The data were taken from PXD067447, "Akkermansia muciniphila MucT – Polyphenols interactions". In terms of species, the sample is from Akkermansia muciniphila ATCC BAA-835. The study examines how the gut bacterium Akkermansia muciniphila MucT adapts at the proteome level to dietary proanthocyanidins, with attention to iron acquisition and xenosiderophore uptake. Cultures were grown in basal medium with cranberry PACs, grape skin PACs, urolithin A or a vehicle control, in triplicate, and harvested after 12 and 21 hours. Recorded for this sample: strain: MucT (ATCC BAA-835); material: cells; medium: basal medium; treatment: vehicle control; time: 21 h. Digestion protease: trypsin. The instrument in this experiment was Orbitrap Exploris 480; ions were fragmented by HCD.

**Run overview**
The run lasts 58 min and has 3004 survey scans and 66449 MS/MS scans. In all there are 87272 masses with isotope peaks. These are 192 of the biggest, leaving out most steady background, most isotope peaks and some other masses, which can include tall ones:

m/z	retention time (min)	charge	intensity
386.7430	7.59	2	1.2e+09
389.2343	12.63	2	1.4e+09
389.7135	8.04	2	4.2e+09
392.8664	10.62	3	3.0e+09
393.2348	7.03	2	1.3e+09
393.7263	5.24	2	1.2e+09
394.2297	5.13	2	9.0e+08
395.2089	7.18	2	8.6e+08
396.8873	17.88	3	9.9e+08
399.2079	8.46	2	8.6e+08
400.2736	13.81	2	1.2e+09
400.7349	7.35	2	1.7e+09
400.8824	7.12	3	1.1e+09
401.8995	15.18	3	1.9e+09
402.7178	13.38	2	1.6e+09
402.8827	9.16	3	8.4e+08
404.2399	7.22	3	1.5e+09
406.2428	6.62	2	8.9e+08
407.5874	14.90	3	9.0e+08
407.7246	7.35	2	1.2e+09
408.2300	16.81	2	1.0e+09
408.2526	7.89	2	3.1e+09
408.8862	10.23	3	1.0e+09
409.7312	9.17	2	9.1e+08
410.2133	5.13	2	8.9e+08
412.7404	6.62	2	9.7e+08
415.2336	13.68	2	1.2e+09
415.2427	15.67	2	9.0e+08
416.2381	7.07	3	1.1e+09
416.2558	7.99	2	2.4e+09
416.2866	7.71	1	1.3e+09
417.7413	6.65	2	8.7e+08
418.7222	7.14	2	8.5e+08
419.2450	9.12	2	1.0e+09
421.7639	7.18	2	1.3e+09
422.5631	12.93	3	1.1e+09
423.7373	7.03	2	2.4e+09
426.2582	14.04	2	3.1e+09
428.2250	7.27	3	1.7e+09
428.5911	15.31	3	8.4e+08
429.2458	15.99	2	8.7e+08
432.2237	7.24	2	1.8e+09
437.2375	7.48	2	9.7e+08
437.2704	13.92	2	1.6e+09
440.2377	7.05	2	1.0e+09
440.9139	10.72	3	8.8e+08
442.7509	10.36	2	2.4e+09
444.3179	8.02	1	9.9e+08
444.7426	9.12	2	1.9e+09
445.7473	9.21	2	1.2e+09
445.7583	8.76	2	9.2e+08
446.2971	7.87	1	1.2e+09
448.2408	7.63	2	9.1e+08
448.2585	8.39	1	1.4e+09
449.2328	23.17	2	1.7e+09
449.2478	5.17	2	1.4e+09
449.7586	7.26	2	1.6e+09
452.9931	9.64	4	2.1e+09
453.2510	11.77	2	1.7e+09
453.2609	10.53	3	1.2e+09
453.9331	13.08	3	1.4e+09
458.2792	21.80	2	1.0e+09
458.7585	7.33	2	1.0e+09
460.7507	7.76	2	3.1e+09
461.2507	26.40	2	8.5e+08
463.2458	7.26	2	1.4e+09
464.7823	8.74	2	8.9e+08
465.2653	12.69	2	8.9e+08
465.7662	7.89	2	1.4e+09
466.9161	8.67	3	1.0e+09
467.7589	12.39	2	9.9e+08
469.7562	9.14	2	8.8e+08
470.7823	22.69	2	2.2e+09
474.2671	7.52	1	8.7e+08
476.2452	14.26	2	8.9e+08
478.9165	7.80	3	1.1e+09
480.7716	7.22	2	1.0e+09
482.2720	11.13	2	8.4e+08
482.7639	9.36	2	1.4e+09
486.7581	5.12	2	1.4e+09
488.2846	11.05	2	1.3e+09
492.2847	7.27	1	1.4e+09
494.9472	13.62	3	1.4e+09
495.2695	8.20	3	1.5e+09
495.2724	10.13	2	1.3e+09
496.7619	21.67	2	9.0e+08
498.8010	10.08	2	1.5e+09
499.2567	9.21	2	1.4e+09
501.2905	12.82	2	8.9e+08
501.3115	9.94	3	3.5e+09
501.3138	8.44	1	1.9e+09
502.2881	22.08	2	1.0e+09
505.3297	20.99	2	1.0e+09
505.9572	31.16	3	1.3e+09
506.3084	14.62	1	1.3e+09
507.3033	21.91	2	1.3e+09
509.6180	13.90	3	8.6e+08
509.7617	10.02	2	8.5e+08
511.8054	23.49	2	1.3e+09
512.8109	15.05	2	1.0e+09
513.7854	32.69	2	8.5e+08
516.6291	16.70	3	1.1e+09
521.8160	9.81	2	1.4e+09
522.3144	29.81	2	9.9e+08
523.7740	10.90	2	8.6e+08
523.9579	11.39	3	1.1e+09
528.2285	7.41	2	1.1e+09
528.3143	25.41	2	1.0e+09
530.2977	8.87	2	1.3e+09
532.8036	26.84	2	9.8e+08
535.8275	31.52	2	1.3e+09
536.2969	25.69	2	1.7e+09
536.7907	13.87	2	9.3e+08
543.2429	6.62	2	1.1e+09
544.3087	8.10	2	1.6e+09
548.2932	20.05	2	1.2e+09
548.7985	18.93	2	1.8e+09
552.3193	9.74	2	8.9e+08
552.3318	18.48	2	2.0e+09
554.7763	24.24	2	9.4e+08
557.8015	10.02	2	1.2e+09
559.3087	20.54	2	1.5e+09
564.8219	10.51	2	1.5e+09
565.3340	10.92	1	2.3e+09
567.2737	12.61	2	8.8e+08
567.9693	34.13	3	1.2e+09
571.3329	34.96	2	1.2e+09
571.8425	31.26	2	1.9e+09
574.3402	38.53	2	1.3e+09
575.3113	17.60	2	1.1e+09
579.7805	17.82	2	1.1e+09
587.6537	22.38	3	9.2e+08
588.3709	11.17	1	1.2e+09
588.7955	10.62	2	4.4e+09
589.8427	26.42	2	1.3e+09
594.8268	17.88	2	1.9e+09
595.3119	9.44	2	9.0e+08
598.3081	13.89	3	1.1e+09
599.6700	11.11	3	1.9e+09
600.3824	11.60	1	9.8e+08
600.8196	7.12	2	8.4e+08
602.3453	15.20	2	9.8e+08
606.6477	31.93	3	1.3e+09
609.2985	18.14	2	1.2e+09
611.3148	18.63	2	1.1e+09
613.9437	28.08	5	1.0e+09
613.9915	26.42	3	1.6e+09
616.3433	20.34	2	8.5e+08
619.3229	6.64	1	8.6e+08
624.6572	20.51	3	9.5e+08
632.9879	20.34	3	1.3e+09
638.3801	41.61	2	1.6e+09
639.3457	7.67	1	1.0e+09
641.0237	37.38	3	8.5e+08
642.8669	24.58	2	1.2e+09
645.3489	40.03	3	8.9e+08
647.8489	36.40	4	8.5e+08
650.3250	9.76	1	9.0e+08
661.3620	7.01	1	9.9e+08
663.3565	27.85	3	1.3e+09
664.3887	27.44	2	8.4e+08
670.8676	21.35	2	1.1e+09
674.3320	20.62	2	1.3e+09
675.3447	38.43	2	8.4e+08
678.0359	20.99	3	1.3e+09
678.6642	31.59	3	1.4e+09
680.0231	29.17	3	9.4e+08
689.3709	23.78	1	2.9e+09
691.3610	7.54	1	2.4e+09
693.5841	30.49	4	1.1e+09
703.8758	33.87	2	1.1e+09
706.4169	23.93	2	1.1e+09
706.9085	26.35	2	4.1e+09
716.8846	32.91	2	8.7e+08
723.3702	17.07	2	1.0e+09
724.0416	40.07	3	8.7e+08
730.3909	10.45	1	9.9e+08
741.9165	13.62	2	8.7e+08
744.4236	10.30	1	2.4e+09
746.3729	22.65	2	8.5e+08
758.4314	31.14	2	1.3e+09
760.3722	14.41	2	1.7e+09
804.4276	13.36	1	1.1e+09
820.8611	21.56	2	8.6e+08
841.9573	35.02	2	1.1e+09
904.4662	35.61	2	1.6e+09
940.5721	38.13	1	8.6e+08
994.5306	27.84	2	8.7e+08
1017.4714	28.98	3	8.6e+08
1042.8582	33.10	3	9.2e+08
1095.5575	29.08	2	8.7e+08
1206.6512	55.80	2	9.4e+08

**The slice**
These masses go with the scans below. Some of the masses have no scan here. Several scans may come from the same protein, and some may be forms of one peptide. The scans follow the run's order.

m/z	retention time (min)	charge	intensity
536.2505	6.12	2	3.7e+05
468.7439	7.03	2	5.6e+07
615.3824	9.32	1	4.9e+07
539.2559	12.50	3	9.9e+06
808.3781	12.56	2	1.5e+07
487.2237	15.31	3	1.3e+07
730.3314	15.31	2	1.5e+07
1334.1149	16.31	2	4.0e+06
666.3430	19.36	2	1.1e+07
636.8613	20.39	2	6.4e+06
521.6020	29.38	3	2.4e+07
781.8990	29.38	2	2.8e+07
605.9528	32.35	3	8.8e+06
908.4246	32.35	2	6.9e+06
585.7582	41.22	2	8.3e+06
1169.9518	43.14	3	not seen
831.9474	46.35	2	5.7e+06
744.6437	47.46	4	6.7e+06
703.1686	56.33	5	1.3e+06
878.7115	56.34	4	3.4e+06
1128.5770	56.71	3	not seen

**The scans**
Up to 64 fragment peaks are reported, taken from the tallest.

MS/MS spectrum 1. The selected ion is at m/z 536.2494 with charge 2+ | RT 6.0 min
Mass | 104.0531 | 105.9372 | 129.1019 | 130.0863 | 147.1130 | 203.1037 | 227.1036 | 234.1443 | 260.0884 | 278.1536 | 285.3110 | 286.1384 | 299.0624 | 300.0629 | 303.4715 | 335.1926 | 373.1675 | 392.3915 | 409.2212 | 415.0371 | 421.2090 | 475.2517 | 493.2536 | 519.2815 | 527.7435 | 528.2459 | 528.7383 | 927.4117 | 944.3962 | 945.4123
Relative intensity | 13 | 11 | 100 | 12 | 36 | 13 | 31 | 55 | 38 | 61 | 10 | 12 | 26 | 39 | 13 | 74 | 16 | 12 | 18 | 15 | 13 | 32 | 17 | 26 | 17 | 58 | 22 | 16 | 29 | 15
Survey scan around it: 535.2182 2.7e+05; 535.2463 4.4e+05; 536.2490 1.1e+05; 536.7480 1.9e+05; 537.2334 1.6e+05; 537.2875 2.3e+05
First choice: no confident match

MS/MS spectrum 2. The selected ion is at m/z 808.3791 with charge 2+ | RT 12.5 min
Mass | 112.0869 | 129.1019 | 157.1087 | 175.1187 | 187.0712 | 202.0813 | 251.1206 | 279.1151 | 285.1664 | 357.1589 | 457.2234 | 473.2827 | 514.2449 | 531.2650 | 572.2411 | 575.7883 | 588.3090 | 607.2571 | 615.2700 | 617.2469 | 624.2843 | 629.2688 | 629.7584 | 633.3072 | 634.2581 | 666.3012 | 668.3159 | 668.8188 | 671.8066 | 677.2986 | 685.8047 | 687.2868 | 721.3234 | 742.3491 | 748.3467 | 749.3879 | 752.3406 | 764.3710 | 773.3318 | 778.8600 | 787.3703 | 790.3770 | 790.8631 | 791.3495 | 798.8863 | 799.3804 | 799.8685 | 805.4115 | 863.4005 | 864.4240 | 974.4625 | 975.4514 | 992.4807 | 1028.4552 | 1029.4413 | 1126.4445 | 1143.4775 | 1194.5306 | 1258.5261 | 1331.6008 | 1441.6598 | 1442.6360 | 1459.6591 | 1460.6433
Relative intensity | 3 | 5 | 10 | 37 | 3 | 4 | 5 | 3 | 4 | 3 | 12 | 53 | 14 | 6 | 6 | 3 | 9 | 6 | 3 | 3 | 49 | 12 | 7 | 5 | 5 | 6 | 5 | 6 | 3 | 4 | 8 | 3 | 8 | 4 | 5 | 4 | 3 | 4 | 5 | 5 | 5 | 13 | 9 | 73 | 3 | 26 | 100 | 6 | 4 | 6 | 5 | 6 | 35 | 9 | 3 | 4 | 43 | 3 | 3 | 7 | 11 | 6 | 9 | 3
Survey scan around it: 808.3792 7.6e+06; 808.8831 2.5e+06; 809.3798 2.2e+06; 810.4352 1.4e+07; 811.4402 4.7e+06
First choice: RQHSDQFEDNLAR (90%)
Protein: 3'-5' exonuclease (Amuc_0573, B2UPD3)
Ions assigned: 799.8685 -> parent-NH3(2+), 473.2827 -> y4, 624.2843 -> b5, 1143.4775 -> b9, 175.1187 -> y1, 992.4807 -> y8, 799.3804 -> parent-H2O(2+), 629.2688 -> b10(2+), 1441.6598 -> b12, 157.1087 -> y1-H2O, 588.3090 -> y5, 1459.6591 -> y12, 1028.4552 -> b8, 685.8047 -> b11(2+), 721.3234 -> b12(2+), 1331.6008 -> y11, 1442.6360 -> y12-NH3, 666.3012 -> y11(2+), 864.4240 -> y7, 607.2571 -> b5-NH3, 975.4514 -> y8-NH3, 572.2411 -> b9(2+), 974.4625 -> y8-H2O, 677.2986 -> b11-NH3(2+), 285.1664 -> b2, 1126.4445 -> b9-NH3, 1194.5306 -> y10, 112.0869 -> imm. R-NH3, 752.3406 -> b6

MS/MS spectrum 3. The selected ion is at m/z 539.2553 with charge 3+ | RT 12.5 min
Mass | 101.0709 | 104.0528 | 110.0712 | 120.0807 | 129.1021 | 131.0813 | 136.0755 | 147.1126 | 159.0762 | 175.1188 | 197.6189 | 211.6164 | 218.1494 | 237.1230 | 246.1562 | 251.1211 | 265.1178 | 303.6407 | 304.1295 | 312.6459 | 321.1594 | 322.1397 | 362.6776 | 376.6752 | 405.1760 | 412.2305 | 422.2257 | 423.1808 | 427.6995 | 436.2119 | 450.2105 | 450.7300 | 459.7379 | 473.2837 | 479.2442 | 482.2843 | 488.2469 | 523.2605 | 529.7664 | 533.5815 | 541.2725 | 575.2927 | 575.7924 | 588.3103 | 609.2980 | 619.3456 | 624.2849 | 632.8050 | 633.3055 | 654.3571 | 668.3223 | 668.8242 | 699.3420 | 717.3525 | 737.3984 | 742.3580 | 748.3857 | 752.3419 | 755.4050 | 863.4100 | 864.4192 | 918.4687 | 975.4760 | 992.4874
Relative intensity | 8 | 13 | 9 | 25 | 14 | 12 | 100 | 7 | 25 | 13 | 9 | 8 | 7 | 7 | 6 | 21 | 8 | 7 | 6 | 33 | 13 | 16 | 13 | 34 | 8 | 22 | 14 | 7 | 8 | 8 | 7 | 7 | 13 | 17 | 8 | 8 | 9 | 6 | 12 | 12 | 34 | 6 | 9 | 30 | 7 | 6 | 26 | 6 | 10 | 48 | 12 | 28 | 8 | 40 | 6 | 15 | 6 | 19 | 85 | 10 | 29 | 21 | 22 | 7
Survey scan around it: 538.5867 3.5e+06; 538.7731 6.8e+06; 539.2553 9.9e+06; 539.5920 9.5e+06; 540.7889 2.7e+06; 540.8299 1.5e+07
The same neutral mass as scan 2, at another charge and at about the same time. Shared peaks include that scan's b5, b6, y1, y4, y5, y7 and y8.
First choice: RQHSDQFEDNLAR (99%)
Protein: 3'-5' exonuclease (Amuc_0573, B2UPD3)
Ions assigned: 717.3525 -> y6, 376.6752 -> b6(2+), 312.6459 -> b5(2+), 588.3103 -> y5, 864.4192 -> y7, 624.2849 -> b5, 120.0807 -> imm. F, 752.3419 -> b6, 473.2837 -> y4, 422.2257 -> b3, 175.1188 -> y1, 533.5815 -> parent-NH3(3+), 110.0712 -> imm. H, 101.0709 -> imm. Q, 405.1760 -> internal-QFE, 699.3420 -> y6-H2O, 211.6164 -> b3(2+), 992.4874 -> y8, 450.2105 -> b7(2+), 303.6407 -> b5-H2O(2+), 304.1295 -> b5-NH3(2+), 246.1562 -> y2

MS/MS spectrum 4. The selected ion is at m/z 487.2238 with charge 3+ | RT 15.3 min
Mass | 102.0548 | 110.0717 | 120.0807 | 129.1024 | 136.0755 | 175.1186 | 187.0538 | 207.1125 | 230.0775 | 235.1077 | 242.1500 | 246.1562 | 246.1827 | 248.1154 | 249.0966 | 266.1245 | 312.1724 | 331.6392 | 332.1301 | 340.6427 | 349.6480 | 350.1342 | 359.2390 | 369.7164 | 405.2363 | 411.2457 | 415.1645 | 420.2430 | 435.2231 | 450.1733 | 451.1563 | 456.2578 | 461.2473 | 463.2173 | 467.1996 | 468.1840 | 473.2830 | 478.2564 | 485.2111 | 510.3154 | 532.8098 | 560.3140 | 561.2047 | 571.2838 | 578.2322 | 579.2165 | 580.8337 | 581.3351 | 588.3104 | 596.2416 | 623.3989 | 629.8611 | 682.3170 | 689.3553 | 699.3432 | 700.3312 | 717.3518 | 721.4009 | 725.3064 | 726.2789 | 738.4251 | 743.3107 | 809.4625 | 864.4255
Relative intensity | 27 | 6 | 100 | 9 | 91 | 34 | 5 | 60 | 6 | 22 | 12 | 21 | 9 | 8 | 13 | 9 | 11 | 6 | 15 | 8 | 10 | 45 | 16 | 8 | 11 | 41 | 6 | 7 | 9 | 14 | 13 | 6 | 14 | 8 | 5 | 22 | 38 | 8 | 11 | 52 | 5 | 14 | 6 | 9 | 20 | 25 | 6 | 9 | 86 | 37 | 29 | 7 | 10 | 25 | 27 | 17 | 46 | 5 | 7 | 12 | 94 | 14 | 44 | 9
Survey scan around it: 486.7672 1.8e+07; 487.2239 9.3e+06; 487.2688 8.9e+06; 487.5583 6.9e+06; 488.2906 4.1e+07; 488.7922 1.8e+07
Against scan 2, the neutral mass is about 156.09 Da lighter. Shared peaks include scan 2's y1, y4, y5 and y7. Shifted by that mass: scan 2's b5 to 468.1840 (b4 here), b6 to 596.2416 (b5 here).
First choice: QHSDQFEDNLAR (99%)
Protein: 3'-5' exonuclease (Amuc_0573, B2UPD3)
Ions assigned: 120.0807 -> imm. F, 588.3104 -> y5, 717.3518 -> y6, 473.2830 -> y4, 596.2416 -> b5, 175.1186 -> y1, 102.0548 -> imm. E, 699.3432 -> y6-H2O, 579.2165 -> b5-NH3, 468.1840 -> b4, 246.1562 -> y2, 578.2322 -> b5-H2O, 700.3312 -> y6-NH3, 359.2390 -> y3, 450.1733 -> b4-H2O, 743.3107 -> b6, 451.1563 -> b4-NH3, 249.0966 -> b2-NH3, 726.2789 -> b6-NH3, 864.4255 -> y7, 266.1245 -> b2, 571.2838 -> y5-NH3, 248.1154 -> b2-H2O, 725.3064 -> b6-H2O, 230.0775 -> internal-DN, 456.2578 -> y4-NH3, 110.0717 -> imm. H
Likely also present: YADLVVHR, charge 2, m/z 486.77; its peaks: 235.1077 -> b2, 350.1342 -> b3, 411.2457 -> y3, 463.2173 -> b4, 510.3154 -> y4, 623.3989 -> y5, 738.4251 -> y6, 809.4625 -> y7

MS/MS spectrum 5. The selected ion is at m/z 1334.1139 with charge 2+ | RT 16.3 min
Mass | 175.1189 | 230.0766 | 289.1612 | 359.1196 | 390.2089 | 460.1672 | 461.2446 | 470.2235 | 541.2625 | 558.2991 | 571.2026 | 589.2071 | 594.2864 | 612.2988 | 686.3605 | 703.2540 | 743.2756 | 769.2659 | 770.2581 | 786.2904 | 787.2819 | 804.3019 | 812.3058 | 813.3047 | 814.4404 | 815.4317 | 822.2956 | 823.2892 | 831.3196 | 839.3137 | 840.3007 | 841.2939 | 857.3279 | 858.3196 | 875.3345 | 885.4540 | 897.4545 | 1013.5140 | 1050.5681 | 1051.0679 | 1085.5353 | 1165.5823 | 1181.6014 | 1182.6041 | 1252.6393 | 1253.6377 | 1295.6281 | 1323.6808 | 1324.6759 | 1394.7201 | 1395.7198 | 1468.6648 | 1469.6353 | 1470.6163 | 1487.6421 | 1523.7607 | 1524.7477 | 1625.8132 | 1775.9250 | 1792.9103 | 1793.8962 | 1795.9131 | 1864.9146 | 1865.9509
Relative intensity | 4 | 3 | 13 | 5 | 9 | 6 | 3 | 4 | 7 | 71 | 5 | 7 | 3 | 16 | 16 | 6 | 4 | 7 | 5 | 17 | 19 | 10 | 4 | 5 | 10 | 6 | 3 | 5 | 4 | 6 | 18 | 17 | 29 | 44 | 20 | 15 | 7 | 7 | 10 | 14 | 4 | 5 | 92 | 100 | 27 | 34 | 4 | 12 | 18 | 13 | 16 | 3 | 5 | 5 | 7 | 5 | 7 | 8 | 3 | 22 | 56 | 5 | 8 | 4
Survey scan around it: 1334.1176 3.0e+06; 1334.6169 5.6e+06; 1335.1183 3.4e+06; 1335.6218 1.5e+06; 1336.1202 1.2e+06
First choice: unidentified

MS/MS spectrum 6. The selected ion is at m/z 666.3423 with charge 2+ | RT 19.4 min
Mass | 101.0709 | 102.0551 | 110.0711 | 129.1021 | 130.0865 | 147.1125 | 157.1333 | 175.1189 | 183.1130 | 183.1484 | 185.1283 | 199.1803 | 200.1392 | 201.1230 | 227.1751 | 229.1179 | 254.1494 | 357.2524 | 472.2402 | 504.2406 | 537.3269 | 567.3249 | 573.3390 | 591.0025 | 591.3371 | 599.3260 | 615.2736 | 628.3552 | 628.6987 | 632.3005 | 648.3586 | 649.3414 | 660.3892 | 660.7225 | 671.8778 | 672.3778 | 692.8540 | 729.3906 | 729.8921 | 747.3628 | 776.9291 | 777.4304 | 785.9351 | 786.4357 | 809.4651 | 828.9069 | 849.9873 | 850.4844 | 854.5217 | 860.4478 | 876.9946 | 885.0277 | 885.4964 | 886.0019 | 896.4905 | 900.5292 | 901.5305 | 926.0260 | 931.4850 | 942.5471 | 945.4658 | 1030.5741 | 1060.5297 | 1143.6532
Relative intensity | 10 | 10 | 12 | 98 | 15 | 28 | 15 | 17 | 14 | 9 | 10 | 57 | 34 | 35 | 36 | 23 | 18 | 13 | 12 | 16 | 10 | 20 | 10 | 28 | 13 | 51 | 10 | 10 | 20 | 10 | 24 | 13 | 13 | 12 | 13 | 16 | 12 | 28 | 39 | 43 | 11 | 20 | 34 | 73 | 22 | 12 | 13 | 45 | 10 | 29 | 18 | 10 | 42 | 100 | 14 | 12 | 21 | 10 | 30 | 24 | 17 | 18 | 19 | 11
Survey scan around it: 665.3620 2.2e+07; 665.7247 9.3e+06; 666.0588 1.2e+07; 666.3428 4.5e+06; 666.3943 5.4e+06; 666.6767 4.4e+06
First choice: ASLEAIAEDREK (90%)
Protein: 3'-5' exonuclease (Amuc_0573, B2UPD3)
Ions assigned: 129.1021 -> y1-H2O, 747.3628 -> y6, 931.4850 -> y8, 860.4478 -> y7, 147.1125 -> y1, 1060.5297 -> y9, 254.1494 -> b3-H2O, 130.0865 -> y1-NH3, 472.2402 -> b5, 102.0551 -> imm. E

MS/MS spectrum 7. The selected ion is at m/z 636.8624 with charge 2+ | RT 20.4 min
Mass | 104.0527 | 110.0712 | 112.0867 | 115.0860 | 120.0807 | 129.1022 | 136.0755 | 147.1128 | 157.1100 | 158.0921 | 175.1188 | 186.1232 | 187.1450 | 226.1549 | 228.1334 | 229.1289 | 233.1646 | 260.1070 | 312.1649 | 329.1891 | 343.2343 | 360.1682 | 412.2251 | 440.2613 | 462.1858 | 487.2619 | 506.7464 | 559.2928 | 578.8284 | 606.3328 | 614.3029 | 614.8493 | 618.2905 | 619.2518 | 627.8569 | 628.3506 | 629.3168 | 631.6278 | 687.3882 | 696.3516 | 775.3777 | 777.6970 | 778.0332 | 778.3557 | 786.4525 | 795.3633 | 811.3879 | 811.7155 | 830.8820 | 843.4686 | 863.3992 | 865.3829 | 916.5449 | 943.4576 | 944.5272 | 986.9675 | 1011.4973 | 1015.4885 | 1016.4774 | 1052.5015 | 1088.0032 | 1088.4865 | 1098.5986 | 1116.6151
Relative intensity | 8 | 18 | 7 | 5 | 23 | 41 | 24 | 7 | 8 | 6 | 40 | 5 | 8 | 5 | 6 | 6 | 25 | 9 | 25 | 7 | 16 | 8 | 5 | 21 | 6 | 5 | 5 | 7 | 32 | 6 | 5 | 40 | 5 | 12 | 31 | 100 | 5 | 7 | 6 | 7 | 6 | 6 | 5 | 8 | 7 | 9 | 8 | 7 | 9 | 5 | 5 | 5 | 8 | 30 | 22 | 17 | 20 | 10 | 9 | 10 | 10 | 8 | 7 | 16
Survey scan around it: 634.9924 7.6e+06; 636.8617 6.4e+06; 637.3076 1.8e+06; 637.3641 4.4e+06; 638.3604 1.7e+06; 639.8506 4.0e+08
First choice: RGVQFVVGTPGR (99%)
Protein: RNA helicase (Amuc_0452, B2UNH8)
Ions assigned: 628.3506 -> parent-NH3(2+), 175.1188 -> y1, 627.8569 -> parent-H2O(2+), 312.1649 -> y3-NH3, 120.0807 -> imm. F, 944.5272 -> b9, 1116.6151 -> y11, 1098.5986 -> b11, 329.1891 -> y3, 112.0867 -> imm. R-NH3, 786.4525 -> b7, 158.0921 -> y1-NH3, 687.3882 -> b6, 412.2251 -> y4-H2O, 843.4686 -> b8, 487.2619 -> y5

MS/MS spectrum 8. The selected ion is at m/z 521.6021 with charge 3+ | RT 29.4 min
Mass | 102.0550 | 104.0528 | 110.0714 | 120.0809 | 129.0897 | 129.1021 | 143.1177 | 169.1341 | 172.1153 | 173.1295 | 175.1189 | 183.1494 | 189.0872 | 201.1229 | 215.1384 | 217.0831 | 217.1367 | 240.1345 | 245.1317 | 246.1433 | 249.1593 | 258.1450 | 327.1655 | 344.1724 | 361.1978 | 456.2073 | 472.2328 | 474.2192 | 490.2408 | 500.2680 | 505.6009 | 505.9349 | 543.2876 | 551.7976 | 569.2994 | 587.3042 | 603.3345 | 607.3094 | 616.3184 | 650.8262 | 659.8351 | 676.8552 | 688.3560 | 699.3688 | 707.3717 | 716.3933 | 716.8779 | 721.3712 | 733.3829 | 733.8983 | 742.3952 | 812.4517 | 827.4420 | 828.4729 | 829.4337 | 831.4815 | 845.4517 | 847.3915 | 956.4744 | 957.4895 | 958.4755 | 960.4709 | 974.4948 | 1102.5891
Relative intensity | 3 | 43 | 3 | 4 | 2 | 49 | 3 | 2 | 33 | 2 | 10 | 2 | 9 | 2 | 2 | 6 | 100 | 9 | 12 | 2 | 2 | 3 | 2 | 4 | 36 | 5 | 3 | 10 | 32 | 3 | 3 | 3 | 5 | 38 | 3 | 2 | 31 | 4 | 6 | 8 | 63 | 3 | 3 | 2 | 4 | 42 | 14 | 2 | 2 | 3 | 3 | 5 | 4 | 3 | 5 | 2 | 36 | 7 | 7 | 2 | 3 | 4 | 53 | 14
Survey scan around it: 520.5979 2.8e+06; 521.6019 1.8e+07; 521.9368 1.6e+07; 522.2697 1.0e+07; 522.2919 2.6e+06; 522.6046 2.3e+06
First choice: MISEKEELLEWR (99%)
Protein: 3'-5' exonuclease (Amuc_0573, B2UPD3)
Ions assigned: 217.1367 -> a2, 659.8351 -> y10(2+), 974.4948 -> y7, 104.0528 -> imm. M, 551.7976 -> y8(2+), 361.1978 -> y2, 845.4517 -> y6, 490.2408 -> y3, 1102.5891 -> y8, 245.1317 -> b2, 474.2192 -> internal-SEKE, 175.1189 -> y1, 240.1345 -> internal-EK-H2O, 189.0872 -> internal-SE-CO, 650.8262 -> y10-H2O(2+), 847.3915 -> b7, 217.0831 -> internal-SE, 616.3184 -> y9(2+), 543.2876 -> y8-NH3(2+), 607.3094 -> y9-H2O(2+), 707.3717 -> y11-H2O(2+), 344.1724 -> y2-NH3, 827.4420 -> y6-H2O, 960.4709 -> b8, 258.1450 -> internal-EK, 500.2680 -> internal-KEEL, 472.2328 -> y3-H2O, 102.0550 -> imm. E, 201.1229 -> internal-IS, 173.1295 -> internal-IS-CO

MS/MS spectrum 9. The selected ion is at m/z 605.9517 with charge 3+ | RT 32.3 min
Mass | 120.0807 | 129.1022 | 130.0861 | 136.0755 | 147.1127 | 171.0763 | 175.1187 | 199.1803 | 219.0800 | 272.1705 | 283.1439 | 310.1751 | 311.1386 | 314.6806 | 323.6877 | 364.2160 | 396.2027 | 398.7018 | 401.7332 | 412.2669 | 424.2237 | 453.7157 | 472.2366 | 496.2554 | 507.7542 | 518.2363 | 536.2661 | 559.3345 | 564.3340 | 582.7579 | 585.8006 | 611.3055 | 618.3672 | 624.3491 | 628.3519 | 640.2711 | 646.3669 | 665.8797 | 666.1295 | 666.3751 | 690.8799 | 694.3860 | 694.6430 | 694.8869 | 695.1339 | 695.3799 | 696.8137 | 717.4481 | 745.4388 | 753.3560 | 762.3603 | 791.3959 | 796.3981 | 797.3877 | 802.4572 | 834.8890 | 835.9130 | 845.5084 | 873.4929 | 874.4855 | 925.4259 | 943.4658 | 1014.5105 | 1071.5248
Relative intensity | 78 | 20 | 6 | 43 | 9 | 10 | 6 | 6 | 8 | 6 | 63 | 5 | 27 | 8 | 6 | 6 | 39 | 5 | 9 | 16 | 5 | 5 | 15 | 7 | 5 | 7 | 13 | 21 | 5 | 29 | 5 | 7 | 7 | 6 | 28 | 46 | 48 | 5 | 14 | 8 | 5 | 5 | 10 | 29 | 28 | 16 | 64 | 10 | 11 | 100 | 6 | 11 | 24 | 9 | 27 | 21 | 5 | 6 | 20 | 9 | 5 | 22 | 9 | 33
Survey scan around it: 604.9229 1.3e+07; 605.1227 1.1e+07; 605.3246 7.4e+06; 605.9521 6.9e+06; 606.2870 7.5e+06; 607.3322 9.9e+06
First choice: FYLLDEEDYPCRPR (99%)
Protein: 3'-5' exonuclease (Amuc_0573, B2UPD3)
Ions assigned: 753.3560 -> y12(2+), 120.0807 -> imm. F, 696.8137 -> y11(2+), 283.1439 -> a2, 640.2711 -> y10(2+), 136.0755 -> imm. Y, 396.2027 -> y6(2+), 582.7579 -> y9(2+), 311.1386 -> b2, 834.8890 -> y13(2+), 791.3959 -> y6, 611.3055 -> y5-NH3, 518.2363 -> y8(2+), 272.1705 -> y2, 175.1187 -> y1, 424.2237 -> b3, 453.7157 -> y7(2+)

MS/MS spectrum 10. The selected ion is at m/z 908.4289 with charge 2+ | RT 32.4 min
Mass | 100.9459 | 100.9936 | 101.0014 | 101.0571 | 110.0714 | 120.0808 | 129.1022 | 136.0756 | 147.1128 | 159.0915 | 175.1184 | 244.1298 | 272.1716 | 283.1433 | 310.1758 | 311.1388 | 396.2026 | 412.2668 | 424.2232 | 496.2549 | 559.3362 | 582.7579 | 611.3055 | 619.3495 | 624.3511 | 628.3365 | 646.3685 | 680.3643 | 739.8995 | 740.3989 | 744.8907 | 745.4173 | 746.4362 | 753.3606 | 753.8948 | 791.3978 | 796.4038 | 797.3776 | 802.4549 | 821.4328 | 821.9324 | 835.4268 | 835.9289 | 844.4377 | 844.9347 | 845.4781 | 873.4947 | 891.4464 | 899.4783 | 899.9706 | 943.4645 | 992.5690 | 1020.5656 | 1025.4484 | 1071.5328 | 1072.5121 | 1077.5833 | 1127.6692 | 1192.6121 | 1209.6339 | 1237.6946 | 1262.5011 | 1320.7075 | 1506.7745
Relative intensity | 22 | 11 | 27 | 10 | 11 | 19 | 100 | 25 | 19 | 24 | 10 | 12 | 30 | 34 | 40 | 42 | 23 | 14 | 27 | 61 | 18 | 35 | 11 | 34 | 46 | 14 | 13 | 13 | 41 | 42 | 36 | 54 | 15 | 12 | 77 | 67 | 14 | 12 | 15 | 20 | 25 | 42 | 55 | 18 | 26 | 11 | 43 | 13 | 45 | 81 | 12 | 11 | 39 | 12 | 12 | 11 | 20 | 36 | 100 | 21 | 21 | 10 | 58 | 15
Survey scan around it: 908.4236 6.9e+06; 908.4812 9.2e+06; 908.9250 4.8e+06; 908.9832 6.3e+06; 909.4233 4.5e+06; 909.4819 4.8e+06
The same neutral mass as scan 9, at another charge and at about the same time. Recurring here: scan 9's b2, b3, y1, y2, y6, y9(2+) and y12(2+).
First choice: FYLLDEEDYPCRPR (90%)
Protein: 3'-5' exonuclease (Amuc_0573, B2UPD3)
Ions assigned: 791.3978 -> y6, 311.1388 -> b2, 582.7579 -> y9(2+), 283.1433 -> a2, 272.1716 -> y2, 424.2232 -> b3, 136.0756 -> imm. Y, 120.0808 -> imm. F, 628.3365 -> y5, 1025.4484 -> b8, 753.3606 -> y12(2+), 611.3055 -> y5-NH3, 1262.5011 -> y10-NH3, 175.1184 -> y1
Likely also present: RAAIFSVGAFGDKWYK, charge 2, m/z 908.48; its peaks: 147.1128 -> y1, 310.1758 -> y2, 412.2668 -> b4, 496.2549 -> y3, 559.3362 -> b5, 624.3511 -> y4, 646.3685 -> b6, 796.4038 -> y6, 802.4549 -> b8, 873.4947 -> b9, 943.4645 -> y7, 1020.5656 -> b10, 1077.5833 -> b11, 1192.6121 -> b12, 1320.7075 -> b13, 1506.7745 -> b14

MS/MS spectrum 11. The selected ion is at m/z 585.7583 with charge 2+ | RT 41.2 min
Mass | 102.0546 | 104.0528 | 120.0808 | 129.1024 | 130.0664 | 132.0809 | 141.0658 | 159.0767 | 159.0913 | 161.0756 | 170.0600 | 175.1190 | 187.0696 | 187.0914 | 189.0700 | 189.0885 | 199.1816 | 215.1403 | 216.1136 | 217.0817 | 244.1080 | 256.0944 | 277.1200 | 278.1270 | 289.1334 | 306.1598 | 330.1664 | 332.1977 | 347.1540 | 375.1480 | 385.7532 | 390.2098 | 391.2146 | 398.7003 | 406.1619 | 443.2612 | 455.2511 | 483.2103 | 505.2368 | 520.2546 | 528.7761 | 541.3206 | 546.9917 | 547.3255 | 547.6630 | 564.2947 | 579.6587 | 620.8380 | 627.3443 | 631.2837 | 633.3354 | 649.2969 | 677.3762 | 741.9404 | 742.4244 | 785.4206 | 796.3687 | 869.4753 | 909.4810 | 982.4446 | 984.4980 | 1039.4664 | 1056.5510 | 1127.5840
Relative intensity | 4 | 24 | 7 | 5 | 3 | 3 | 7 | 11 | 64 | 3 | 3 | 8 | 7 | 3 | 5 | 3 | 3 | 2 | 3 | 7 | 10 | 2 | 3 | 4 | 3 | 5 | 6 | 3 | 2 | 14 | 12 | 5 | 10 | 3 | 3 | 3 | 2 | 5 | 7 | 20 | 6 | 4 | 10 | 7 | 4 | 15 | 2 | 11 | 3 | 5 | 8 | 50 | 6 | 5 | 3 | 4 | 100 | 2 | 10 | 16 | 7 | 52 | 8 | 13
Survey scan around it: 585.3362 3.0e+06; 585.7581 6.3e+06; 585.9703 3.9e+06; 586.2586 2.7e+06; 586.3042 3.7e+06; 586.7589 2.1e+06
First choice: MGWFEEICR (99%)
Protein: 3'-5' exonuclease (Amuc_0573, B2UPD3)
Ions assigned: 796.3687 -> y6, 159.0913 -> imm. W, 1039.4664 -> y8, 649.2969 -> y5, 104.0528 -> imm. M, 520.2546 -> y4, 982.4446 -> y7, 375.1480 -> b3, 244.1080 -> internal-GW, 391.2146 -> y3, 175.1190 -> y1, 120.0808 -> imm. F, 483.2103 -> y7-NH3(2+), 189.0700 -> b2, 631.2837 -> y5-H2O, 278.1270 -> y2, 102.0546 -> imm. E, 216.1136 -> internal-GW-CO, 406.1619 -> internal-FEE, 161.0756 -> a2, 277.1200 -> internal-FE, 347.1540 -> a3
Likely also present: GESELIAFLYKDASGR, charge 3, m/z 585.97; its peaks: 187.0696 -> b2, 390.2098 -> y4, 505.2368 -> y5, 633.3354 -> y6, 909.4810 -> y8, 1056.5510 -> y9, 1127.5840 -> y10

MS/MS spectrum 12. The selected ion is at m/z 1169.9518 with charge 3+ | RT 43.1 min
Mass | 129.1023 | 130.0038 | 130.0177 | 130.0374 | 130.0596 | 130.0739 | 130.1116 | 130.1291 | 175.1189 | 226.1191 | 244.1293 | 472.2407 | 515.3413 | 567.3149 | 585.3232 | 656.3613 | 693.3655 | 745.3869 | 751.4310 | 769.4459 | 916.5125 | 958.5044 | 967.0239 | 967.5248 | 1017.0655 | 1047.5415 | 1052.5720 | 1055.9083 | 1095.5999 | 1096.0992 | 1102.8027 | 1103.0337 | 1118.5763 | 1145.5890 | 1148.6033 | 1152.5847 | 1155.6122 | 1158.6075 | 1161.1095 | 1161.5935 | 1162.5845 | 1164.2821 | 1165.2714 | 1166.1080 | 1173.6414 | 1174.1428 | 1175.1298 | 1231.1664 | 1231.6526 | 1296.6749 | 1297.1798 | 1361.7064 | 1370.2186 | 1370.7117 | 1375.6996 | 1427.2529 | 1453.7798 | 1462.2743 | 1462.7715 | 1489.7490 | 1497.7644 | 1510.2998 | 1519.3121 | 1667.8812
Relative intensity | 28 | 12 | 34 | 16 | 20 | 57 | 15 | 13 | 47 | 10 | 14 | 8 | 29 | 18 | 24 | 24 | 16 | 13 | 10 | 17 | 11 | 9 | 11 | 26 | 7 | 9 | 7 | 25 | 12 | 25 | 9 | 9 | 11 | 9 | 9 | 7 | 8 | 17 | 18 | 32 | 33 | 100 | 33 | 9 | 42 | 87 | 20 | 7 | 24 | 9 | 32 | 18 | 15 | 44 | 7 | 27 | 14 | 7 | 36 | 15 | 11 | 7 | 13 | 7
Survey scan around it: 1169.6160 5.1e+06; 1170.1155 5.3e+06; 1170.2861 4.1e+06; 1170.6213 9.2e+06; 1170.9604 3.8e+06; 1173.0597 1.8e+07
First choice: EVDKLALFMDGVSAVPIYGGSSFRPQLDALRR (90%)
Protein: RNA helicase (Amuc_0452, B2UNH8)
Ions assigned: 1164.2821 -> parent-NH3(3+), 1174.1428 -> y22(2+) M+1, 175.1189 -> y1, 1370.7117 -> y25(2+) M+1, 1173.6414 -> y22(2+), 1162.5845 -> b10, 515.3413 -> y4, 1096.0992 -> y20(2+) M+1, 656.3613 -> b6, 585.3232 -> b5, 567.3149 -> b5-H2O, 1361.7064 -> y25-NH3(2+), 769.4459 -> b7, 1370.2186 -> y25(2+), 244.1293 -> internal-GVS, 1095.5999 -> y20(2+), 916.5125 -> b8, 967.0239 -> y17(2+), 226.1191 -> internal-GVS-H2O, 751.4310 -> b7-H2O, 958.5044 -> y17-NH3(2+), 1296.6749 -> y24(2+), 1047.5415 -> b9, 472.2407 -> b4, 1462.2743 -> y27(2+), 1510.2998 -> y28-NH3(2+), 1231.1664 -> y23(2+)

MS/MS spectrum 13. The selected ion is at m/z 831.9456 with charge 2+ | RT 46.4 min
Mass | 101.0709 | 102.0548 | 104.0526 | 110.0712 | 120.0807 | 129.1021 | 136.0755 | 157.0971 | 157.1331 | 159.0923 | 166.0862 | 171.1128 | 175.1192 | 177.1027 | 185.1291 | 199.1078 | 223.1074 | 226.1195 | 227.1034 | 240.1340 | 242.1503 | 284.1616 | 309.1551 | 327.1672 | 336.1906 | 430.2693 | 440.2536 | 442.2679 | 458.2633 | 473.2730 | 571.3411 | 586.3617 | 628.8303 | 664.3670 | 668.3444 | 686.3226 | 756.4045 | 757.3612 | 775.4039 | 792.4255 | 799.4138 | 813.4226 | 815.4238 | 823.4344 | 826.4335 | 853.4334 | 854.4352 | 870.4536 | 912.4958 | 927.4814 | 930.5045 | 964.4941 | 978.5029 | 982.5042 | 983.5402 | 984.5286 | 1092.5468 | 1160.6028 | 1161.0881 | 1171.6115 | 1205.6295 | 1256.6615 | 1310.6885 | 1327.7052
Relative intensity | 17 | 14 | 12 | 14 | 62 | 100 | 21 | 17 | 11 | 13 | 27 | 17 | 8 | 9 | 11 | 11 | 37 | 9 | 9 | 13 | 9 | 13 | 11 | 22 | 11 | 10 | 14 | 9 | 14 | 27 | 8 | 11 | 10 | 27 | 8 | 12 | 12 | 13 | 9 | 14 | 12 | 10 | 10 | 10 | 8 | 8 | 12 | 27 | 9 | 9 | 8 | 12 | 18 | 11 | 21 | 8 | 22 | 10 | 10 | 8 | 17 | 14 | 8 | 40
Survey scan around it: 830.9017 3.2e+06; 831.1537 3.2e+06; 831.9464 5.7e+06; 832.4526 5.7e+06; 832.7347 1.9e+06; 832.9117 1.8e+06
First choice: GVSTLLNWQKEALGF (99%)
Protein: 3'-5' exonuclease (Amuc_0573, B2UPD3)
Ions assigned: 129.1021 -> a2, 120.0807 -> imm. F, 1327.7052 -> b12, 223.1074 -> y2, 664.3670 -> y6, 166.0862 -> y1, 327.1672 -> b4-H2O, 1092.5468 -> y9, 978.5029 -> y8, 101.0709 -> imm. Q, 157.0971 -> b2, 1205.6295 -> y10, 171.1128 -> internal-LG, 102.0548 -> imm. E, 440.2536 -> b5-H2O, 458.2633 -> b5, 1256.6615 -> b11, 792.4255 -> y7, 159.0923 -> imm. W, 854.4352 -> b8-NH3, 157.1331 -> internal-AL-CO, 336.1906 -> y3, 185.1291 -> internal-AL, 982.5042 -> b9-NH3, 823.4344 -> parent-NH3(2+), 628.8303 -> b11(2+), 242.1503 -> internal-ALG, 442.2679 -> internal-TLLN, 775.4039 -> y7-NH3, 226.1195 -> b3-H2O, 571.3411 -> b6

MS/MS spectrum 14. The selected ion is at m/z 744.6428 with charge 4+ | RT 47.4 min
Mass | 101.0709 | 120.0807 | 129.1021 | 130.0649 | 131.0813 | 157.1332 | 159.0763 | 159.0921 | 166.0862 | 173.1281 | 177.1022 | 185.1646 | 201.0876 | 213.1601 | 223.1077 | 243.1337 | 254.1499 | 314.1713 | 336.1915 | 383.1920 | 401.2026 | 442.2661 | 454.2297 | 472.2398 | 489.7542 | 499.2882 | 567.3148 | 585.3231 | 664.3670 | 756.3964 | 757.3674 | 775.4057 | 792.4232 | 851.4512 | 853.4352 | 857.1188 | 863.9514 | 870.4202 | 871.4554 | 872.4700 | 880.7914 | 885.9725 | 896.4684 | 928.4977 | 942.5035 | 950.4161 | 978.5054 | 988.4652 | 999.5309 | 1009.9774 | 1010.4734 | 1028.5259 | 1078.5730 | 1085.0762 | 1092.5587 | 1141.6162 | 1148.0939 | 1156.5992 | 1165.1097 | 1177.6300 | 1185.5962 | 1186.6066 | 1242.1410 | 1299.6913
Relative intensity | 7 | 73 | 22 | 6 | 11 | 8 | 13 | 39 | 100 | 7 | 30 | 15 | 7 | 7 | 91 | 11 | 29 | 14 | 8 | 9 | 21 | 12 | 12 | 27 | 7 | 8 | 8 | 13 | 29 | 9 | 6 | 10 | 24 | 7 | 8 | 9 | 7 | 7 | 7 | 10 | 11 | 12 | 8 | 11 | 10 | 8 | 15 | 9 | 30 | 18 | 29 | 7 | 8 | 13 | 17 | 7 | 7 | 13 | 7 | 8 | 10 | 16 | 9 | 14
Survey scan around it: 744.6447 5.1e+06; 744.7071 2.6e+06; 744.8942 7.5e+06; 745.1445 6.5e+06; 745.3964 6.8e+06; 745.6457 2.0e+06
Relative to scan 13, this peptide measures about 1312.67 Da heavier. Recurring here: scan 13's y1, y2, y3, y6, y7, y8 and y9.
First choice: ASLEAIAEDREKGVSTLLNWQKEALGF (99%)
Protein: 3'-5' exonuclease (Amuc_0573, B2UPD3)
Ions assigned: 166.0862 -> y1, 223.1077 -> y2, 120.0807 -> imm. F, 159.0921 -> imm. W, 999.5309 -> b19(2+), 664.3670 -> y6, 254.1499 -> b3-H2O, 472.2398 -> b5, 792.4232 -> y7, 401.2026 -> b4, 1092.5587 -> y9, 978.5054 -> y8, 314.1713 -> internal-LEA, 585.3231 -> b6, 1156.5992 -> b21(2+), 159.0763 -> b2, 454.2297 -> b5-H2O, 442.2661 -> internal-TLLN, 885.9725 -> b17(2+), 243.1337 -> internal-LE, 131.0813 -> a2, 880.7914 -> b24(3+), 775.4057 -> y7-NH3, 942.5035 -> b18(2+), 383.1920 -> b4-H2O, 857.1188 -> b23(3+), 336.1915 -> y3, 567.3148 -> b6-H2O, 489.7542 -> y8(2+), 201.0876 -> internal-EA, 101.0709 -> imm. Q, 1148.0939 -> b21-NH3(2+)

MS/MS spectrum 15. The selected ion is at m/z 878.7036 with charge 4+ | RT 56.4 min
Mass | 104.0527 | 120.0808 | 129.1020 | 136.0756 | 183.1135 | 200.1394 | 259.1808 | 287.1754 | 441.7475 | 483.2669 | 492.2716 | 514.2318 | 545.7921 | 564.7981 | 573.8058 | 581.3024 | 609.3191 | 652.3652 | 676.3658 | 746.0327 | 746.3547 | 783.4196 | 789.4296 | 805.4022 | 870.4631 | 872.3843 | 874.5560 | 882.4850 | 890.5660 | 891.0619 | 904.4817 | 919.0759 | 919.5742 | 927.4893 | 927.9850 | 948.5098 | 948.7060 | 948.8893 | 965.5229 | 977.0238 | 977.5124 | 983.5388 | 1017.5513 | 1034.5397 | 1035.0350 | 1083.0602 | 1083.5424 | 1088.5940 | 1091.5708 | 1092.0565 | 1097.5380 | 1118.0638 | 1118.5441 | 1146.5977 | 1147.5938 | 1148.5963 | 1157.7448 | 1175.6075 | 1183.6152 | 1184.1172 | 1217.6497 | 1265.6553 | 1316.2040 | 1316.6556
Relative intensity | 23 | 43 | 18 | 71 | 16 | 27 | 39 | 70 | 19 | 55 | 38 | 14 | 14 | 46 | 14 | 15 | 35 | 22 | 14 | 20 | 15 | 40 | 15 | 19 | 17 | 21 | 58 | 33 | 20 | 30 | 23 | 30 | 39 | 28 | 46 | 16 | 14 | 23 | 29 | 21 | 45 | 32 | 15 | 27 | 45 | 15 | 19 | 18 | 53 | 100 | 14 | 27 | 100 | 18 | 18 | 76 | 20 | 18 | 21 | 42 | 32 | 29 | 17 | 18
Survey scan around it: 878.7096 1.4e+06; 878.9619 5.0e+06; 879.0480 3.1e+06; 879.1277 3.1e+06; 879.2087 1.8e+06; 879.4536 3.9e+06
First choice: RPLSPTMVTYALNDVNYMLDMADKLTAALRK (90%)
Protein: 3'-5' exonuclease (Amuc_0573, B2UPD3)
Ions assigned: 136.0756 -> imm. Y, 483.2669 -> b9-H2O(2+), 1091.5708 -> y19(2+), 564.7981 -> b10-H2O(2+), 927.9850 -> y16(2+) M+1, 1035.0350 -> y18(2+) M+1, 1184.1172 -> y21(2+) M+1, 783.4196 -> b7, 492.2716 -> b9(2+), 609.3191 -> b11(2+), 882.4850 -> b8, 1217.6497 -> b11, 983.5388 -> b9, 965.5229 -> b9-H2O, 927.4893 -> y16(2+), 200.1394 -> y3-NH3(2+), 1034.5397 -> y18(2+), 104.0527 -> imm. M, 652.3652 -> b6, 977.0238 -> y17(2+), 1183.6152 -> y21(2+), 441.7475 -> b8(2+), 129.1020 -> y1-H2O, 1147.5938 -> b10 M+1, 1146.5977 -> b10, 870.4631 -> y15(2+), 1083.0602 -> y19-NH3(2+), 573.8058 -> b10(2+)

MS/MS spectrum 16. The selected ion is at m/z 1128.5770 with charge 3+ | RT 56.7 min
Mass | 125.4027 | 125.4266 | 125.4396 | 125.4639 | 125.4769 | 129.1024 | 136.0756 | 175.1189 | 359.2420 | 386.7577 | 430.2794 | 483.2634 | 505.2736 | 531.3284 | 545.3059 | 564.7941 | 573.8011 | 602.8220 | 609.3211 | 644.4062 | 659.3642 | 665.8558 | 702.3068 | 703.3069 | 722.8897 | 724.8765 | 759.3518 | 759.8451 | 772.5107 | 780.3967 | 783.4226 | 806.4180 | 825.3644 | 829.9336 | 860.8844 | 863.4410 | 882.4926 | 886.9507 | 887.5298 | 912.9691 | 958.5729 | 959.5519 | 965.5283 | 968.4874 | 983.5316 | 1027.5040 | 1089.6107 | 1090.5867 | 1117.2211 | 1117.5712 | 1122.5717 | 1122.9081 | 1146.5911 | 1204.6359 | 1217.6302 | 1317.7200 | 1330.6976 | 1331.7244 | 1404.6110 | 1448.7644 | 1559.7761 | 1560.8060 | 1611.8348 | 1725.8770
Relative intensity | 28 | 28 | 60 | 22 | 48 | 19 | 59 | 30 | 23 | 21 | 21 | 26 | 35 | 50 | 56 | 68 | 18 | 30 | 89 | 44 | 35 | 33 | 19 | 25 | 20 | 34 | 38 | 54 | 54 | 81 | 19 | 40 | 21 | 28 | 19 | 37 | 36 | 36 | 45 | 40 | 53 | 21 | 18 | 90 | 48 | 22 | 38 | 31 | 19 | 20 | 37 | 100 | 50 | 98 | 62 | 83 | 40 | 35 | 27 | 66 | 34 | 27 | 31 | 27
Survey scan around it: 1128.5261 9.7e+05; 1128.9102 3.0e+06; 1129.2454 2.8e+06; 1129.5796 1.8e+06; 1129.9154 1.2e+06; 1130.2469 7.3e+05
Against scan 15, the neutral mass is about 128.08 Da lighter. Shared peaks include scan 15's b7, b8, b9, b10, b10(2+), b11 and b11(2+). Moved by the same mass, divided by the ion's charge: that scan's y15(2+) to 806.4180 (y14(2+) here), y16(2+) to 863.4410 (y15(2+) here), y17(2+) to 912.9691 (y16(2+) here).
First choice: RPLSPTMVTYALNDVNYMLDMADKLTAALR (99%)
Protein: 3'-5' exonuclease (Amuc_0573, B2UPD3)
Ions assigned: 1122.9081 -> parent-NH3(3+), 1204.6359 -> y11, 968.4874 -> b17(2+), 609.3211 -> b11(2+), 1317.7200 -> y12, 780.3967 -> b14(2+), 564.7941 -> b10-H2O(2+), 1448.7644 -> y13, 1217.6302 -> b11, 136.0756 -> imm. Y, 545.3059 -> y10(2+), 772.5107 -> y7, 958.5729 -> y9, 1146.5911 -> b10, 531.3284 -> y5, 983.5316 -> b9, 887.5298 -> y8, 644.4062 -> y6, 1330.6976 -> b12, 912.9691 -> y16(2+), 806.4180 -> y14(2+), 1089.6107 -> y10, 1122.5717 -> parent-H2O(3+), 863.4410 -> y15(2+), 886.9507 -> b16(2+), 882.4926 -> b8, 659.3642 -> y12(2+), 724.8765 -> y13(2+), 1559.7761 -> b14, 665.8558 -> b12(2+), 1611.8348 -> y14, 602.8220 -> y11(2+), 175.1189 -> y1, 829.9336 -> b15(2+), 1725.8770 -> y15, 483.2634 -> b9-H2O(2+), 359.2420 -> y3, 1027.5040 -> y18(2+), 430.2794 -> y4, 386.7577 -> y7(2+), 722.8897 -> b13(2+), 783.4226 -> b7, 965.5283 -> b9-H2O, 573.8011 -> b10(2+)

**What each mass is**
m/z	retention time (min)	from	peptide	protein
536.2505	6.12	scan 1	no label	-
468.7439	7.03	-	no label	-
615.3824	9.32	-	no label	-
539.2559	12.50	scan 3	RQHSDQFEDNLAR	3'-5' exonuclease (B2UPD3)
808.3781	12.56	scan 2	RQHSDQFEDNLAR	3'-5' exonuclease (B2UPD3)
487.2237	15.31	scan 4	QHSDQFEDNLAR	3'-5' exonuclease (B2UPD3)
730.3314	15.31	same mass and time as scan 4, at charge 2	QHSDQFEDNLAR	3'-5' exonuclease (B2UPD3)
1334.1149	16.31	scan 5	no label	-
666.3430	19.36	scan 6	ASLEAIAEDREK	3'-5' exonuclease (B2UPD3)
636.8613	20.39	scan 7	RGVQFVVGTPGR	RNA helicase (B2UNH8)
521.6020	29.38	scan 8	MISEKEELLEWR	3'-5' exonuclease (B2UPD3)
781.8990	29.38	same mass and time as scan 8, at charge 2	MISEKEELLEWR	3'-5' exonuclease (B2UPD3)
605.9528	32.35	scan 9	FYLLDEEDYPCRPR	3'-5' exonuclease (B2UPD3)
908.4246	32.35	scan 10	FYLLDEEDYPCRPR	3'-5' exonuclease (B2UPD3)
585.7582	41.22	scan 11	MGWFEEICR	3'-5' exonuclease (B2UPD3)
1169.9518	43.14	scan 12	EVDKLALFMDGVSAVPIYGGSSFRPQLDALRR	RNA helicase (B2UNH8)
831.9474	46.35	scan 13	GVSTLLNWQKEALGF	3'-5' exonuclease (B2UPD3)
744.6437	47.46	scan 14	ASLEAIAEDREKGVSTLLNWQKEALGF	3'-5' exonuclease (B2UPD3)
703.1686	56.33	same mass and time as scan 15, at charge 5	RPLSPTMVTYALNDVNYMLDMADKLTAALRK	3'-5' exonuclease (B2UPD3)
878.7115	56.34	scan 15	RPLSPTMVTYALNDVNYMLDMADKLTAALRK	3'-5' exonuclease (B2UPD3)
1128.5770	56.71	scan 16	RPLSPTMVTYALNDVNYMLDMADKLTAALR	3'-5' exonuclease (B2UPD3)

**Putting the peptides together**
- Scans 2, 3, 4, 6, 8, 9, 10, 11, 13, 14, 15 and 16: 10 peptides of 3'-5' exonuclease (Amuc_0573, B2UPD3). These scans cover residues 1-12, 137-167, 171-179, 274-287, 291-303 and 326-352 of its 352 residues.
- Scans 7 and 12: 2 peptides of RNA helicase (Amuc_0452, B2UNH8). These scans cover residues 92-134 of its 604 residues.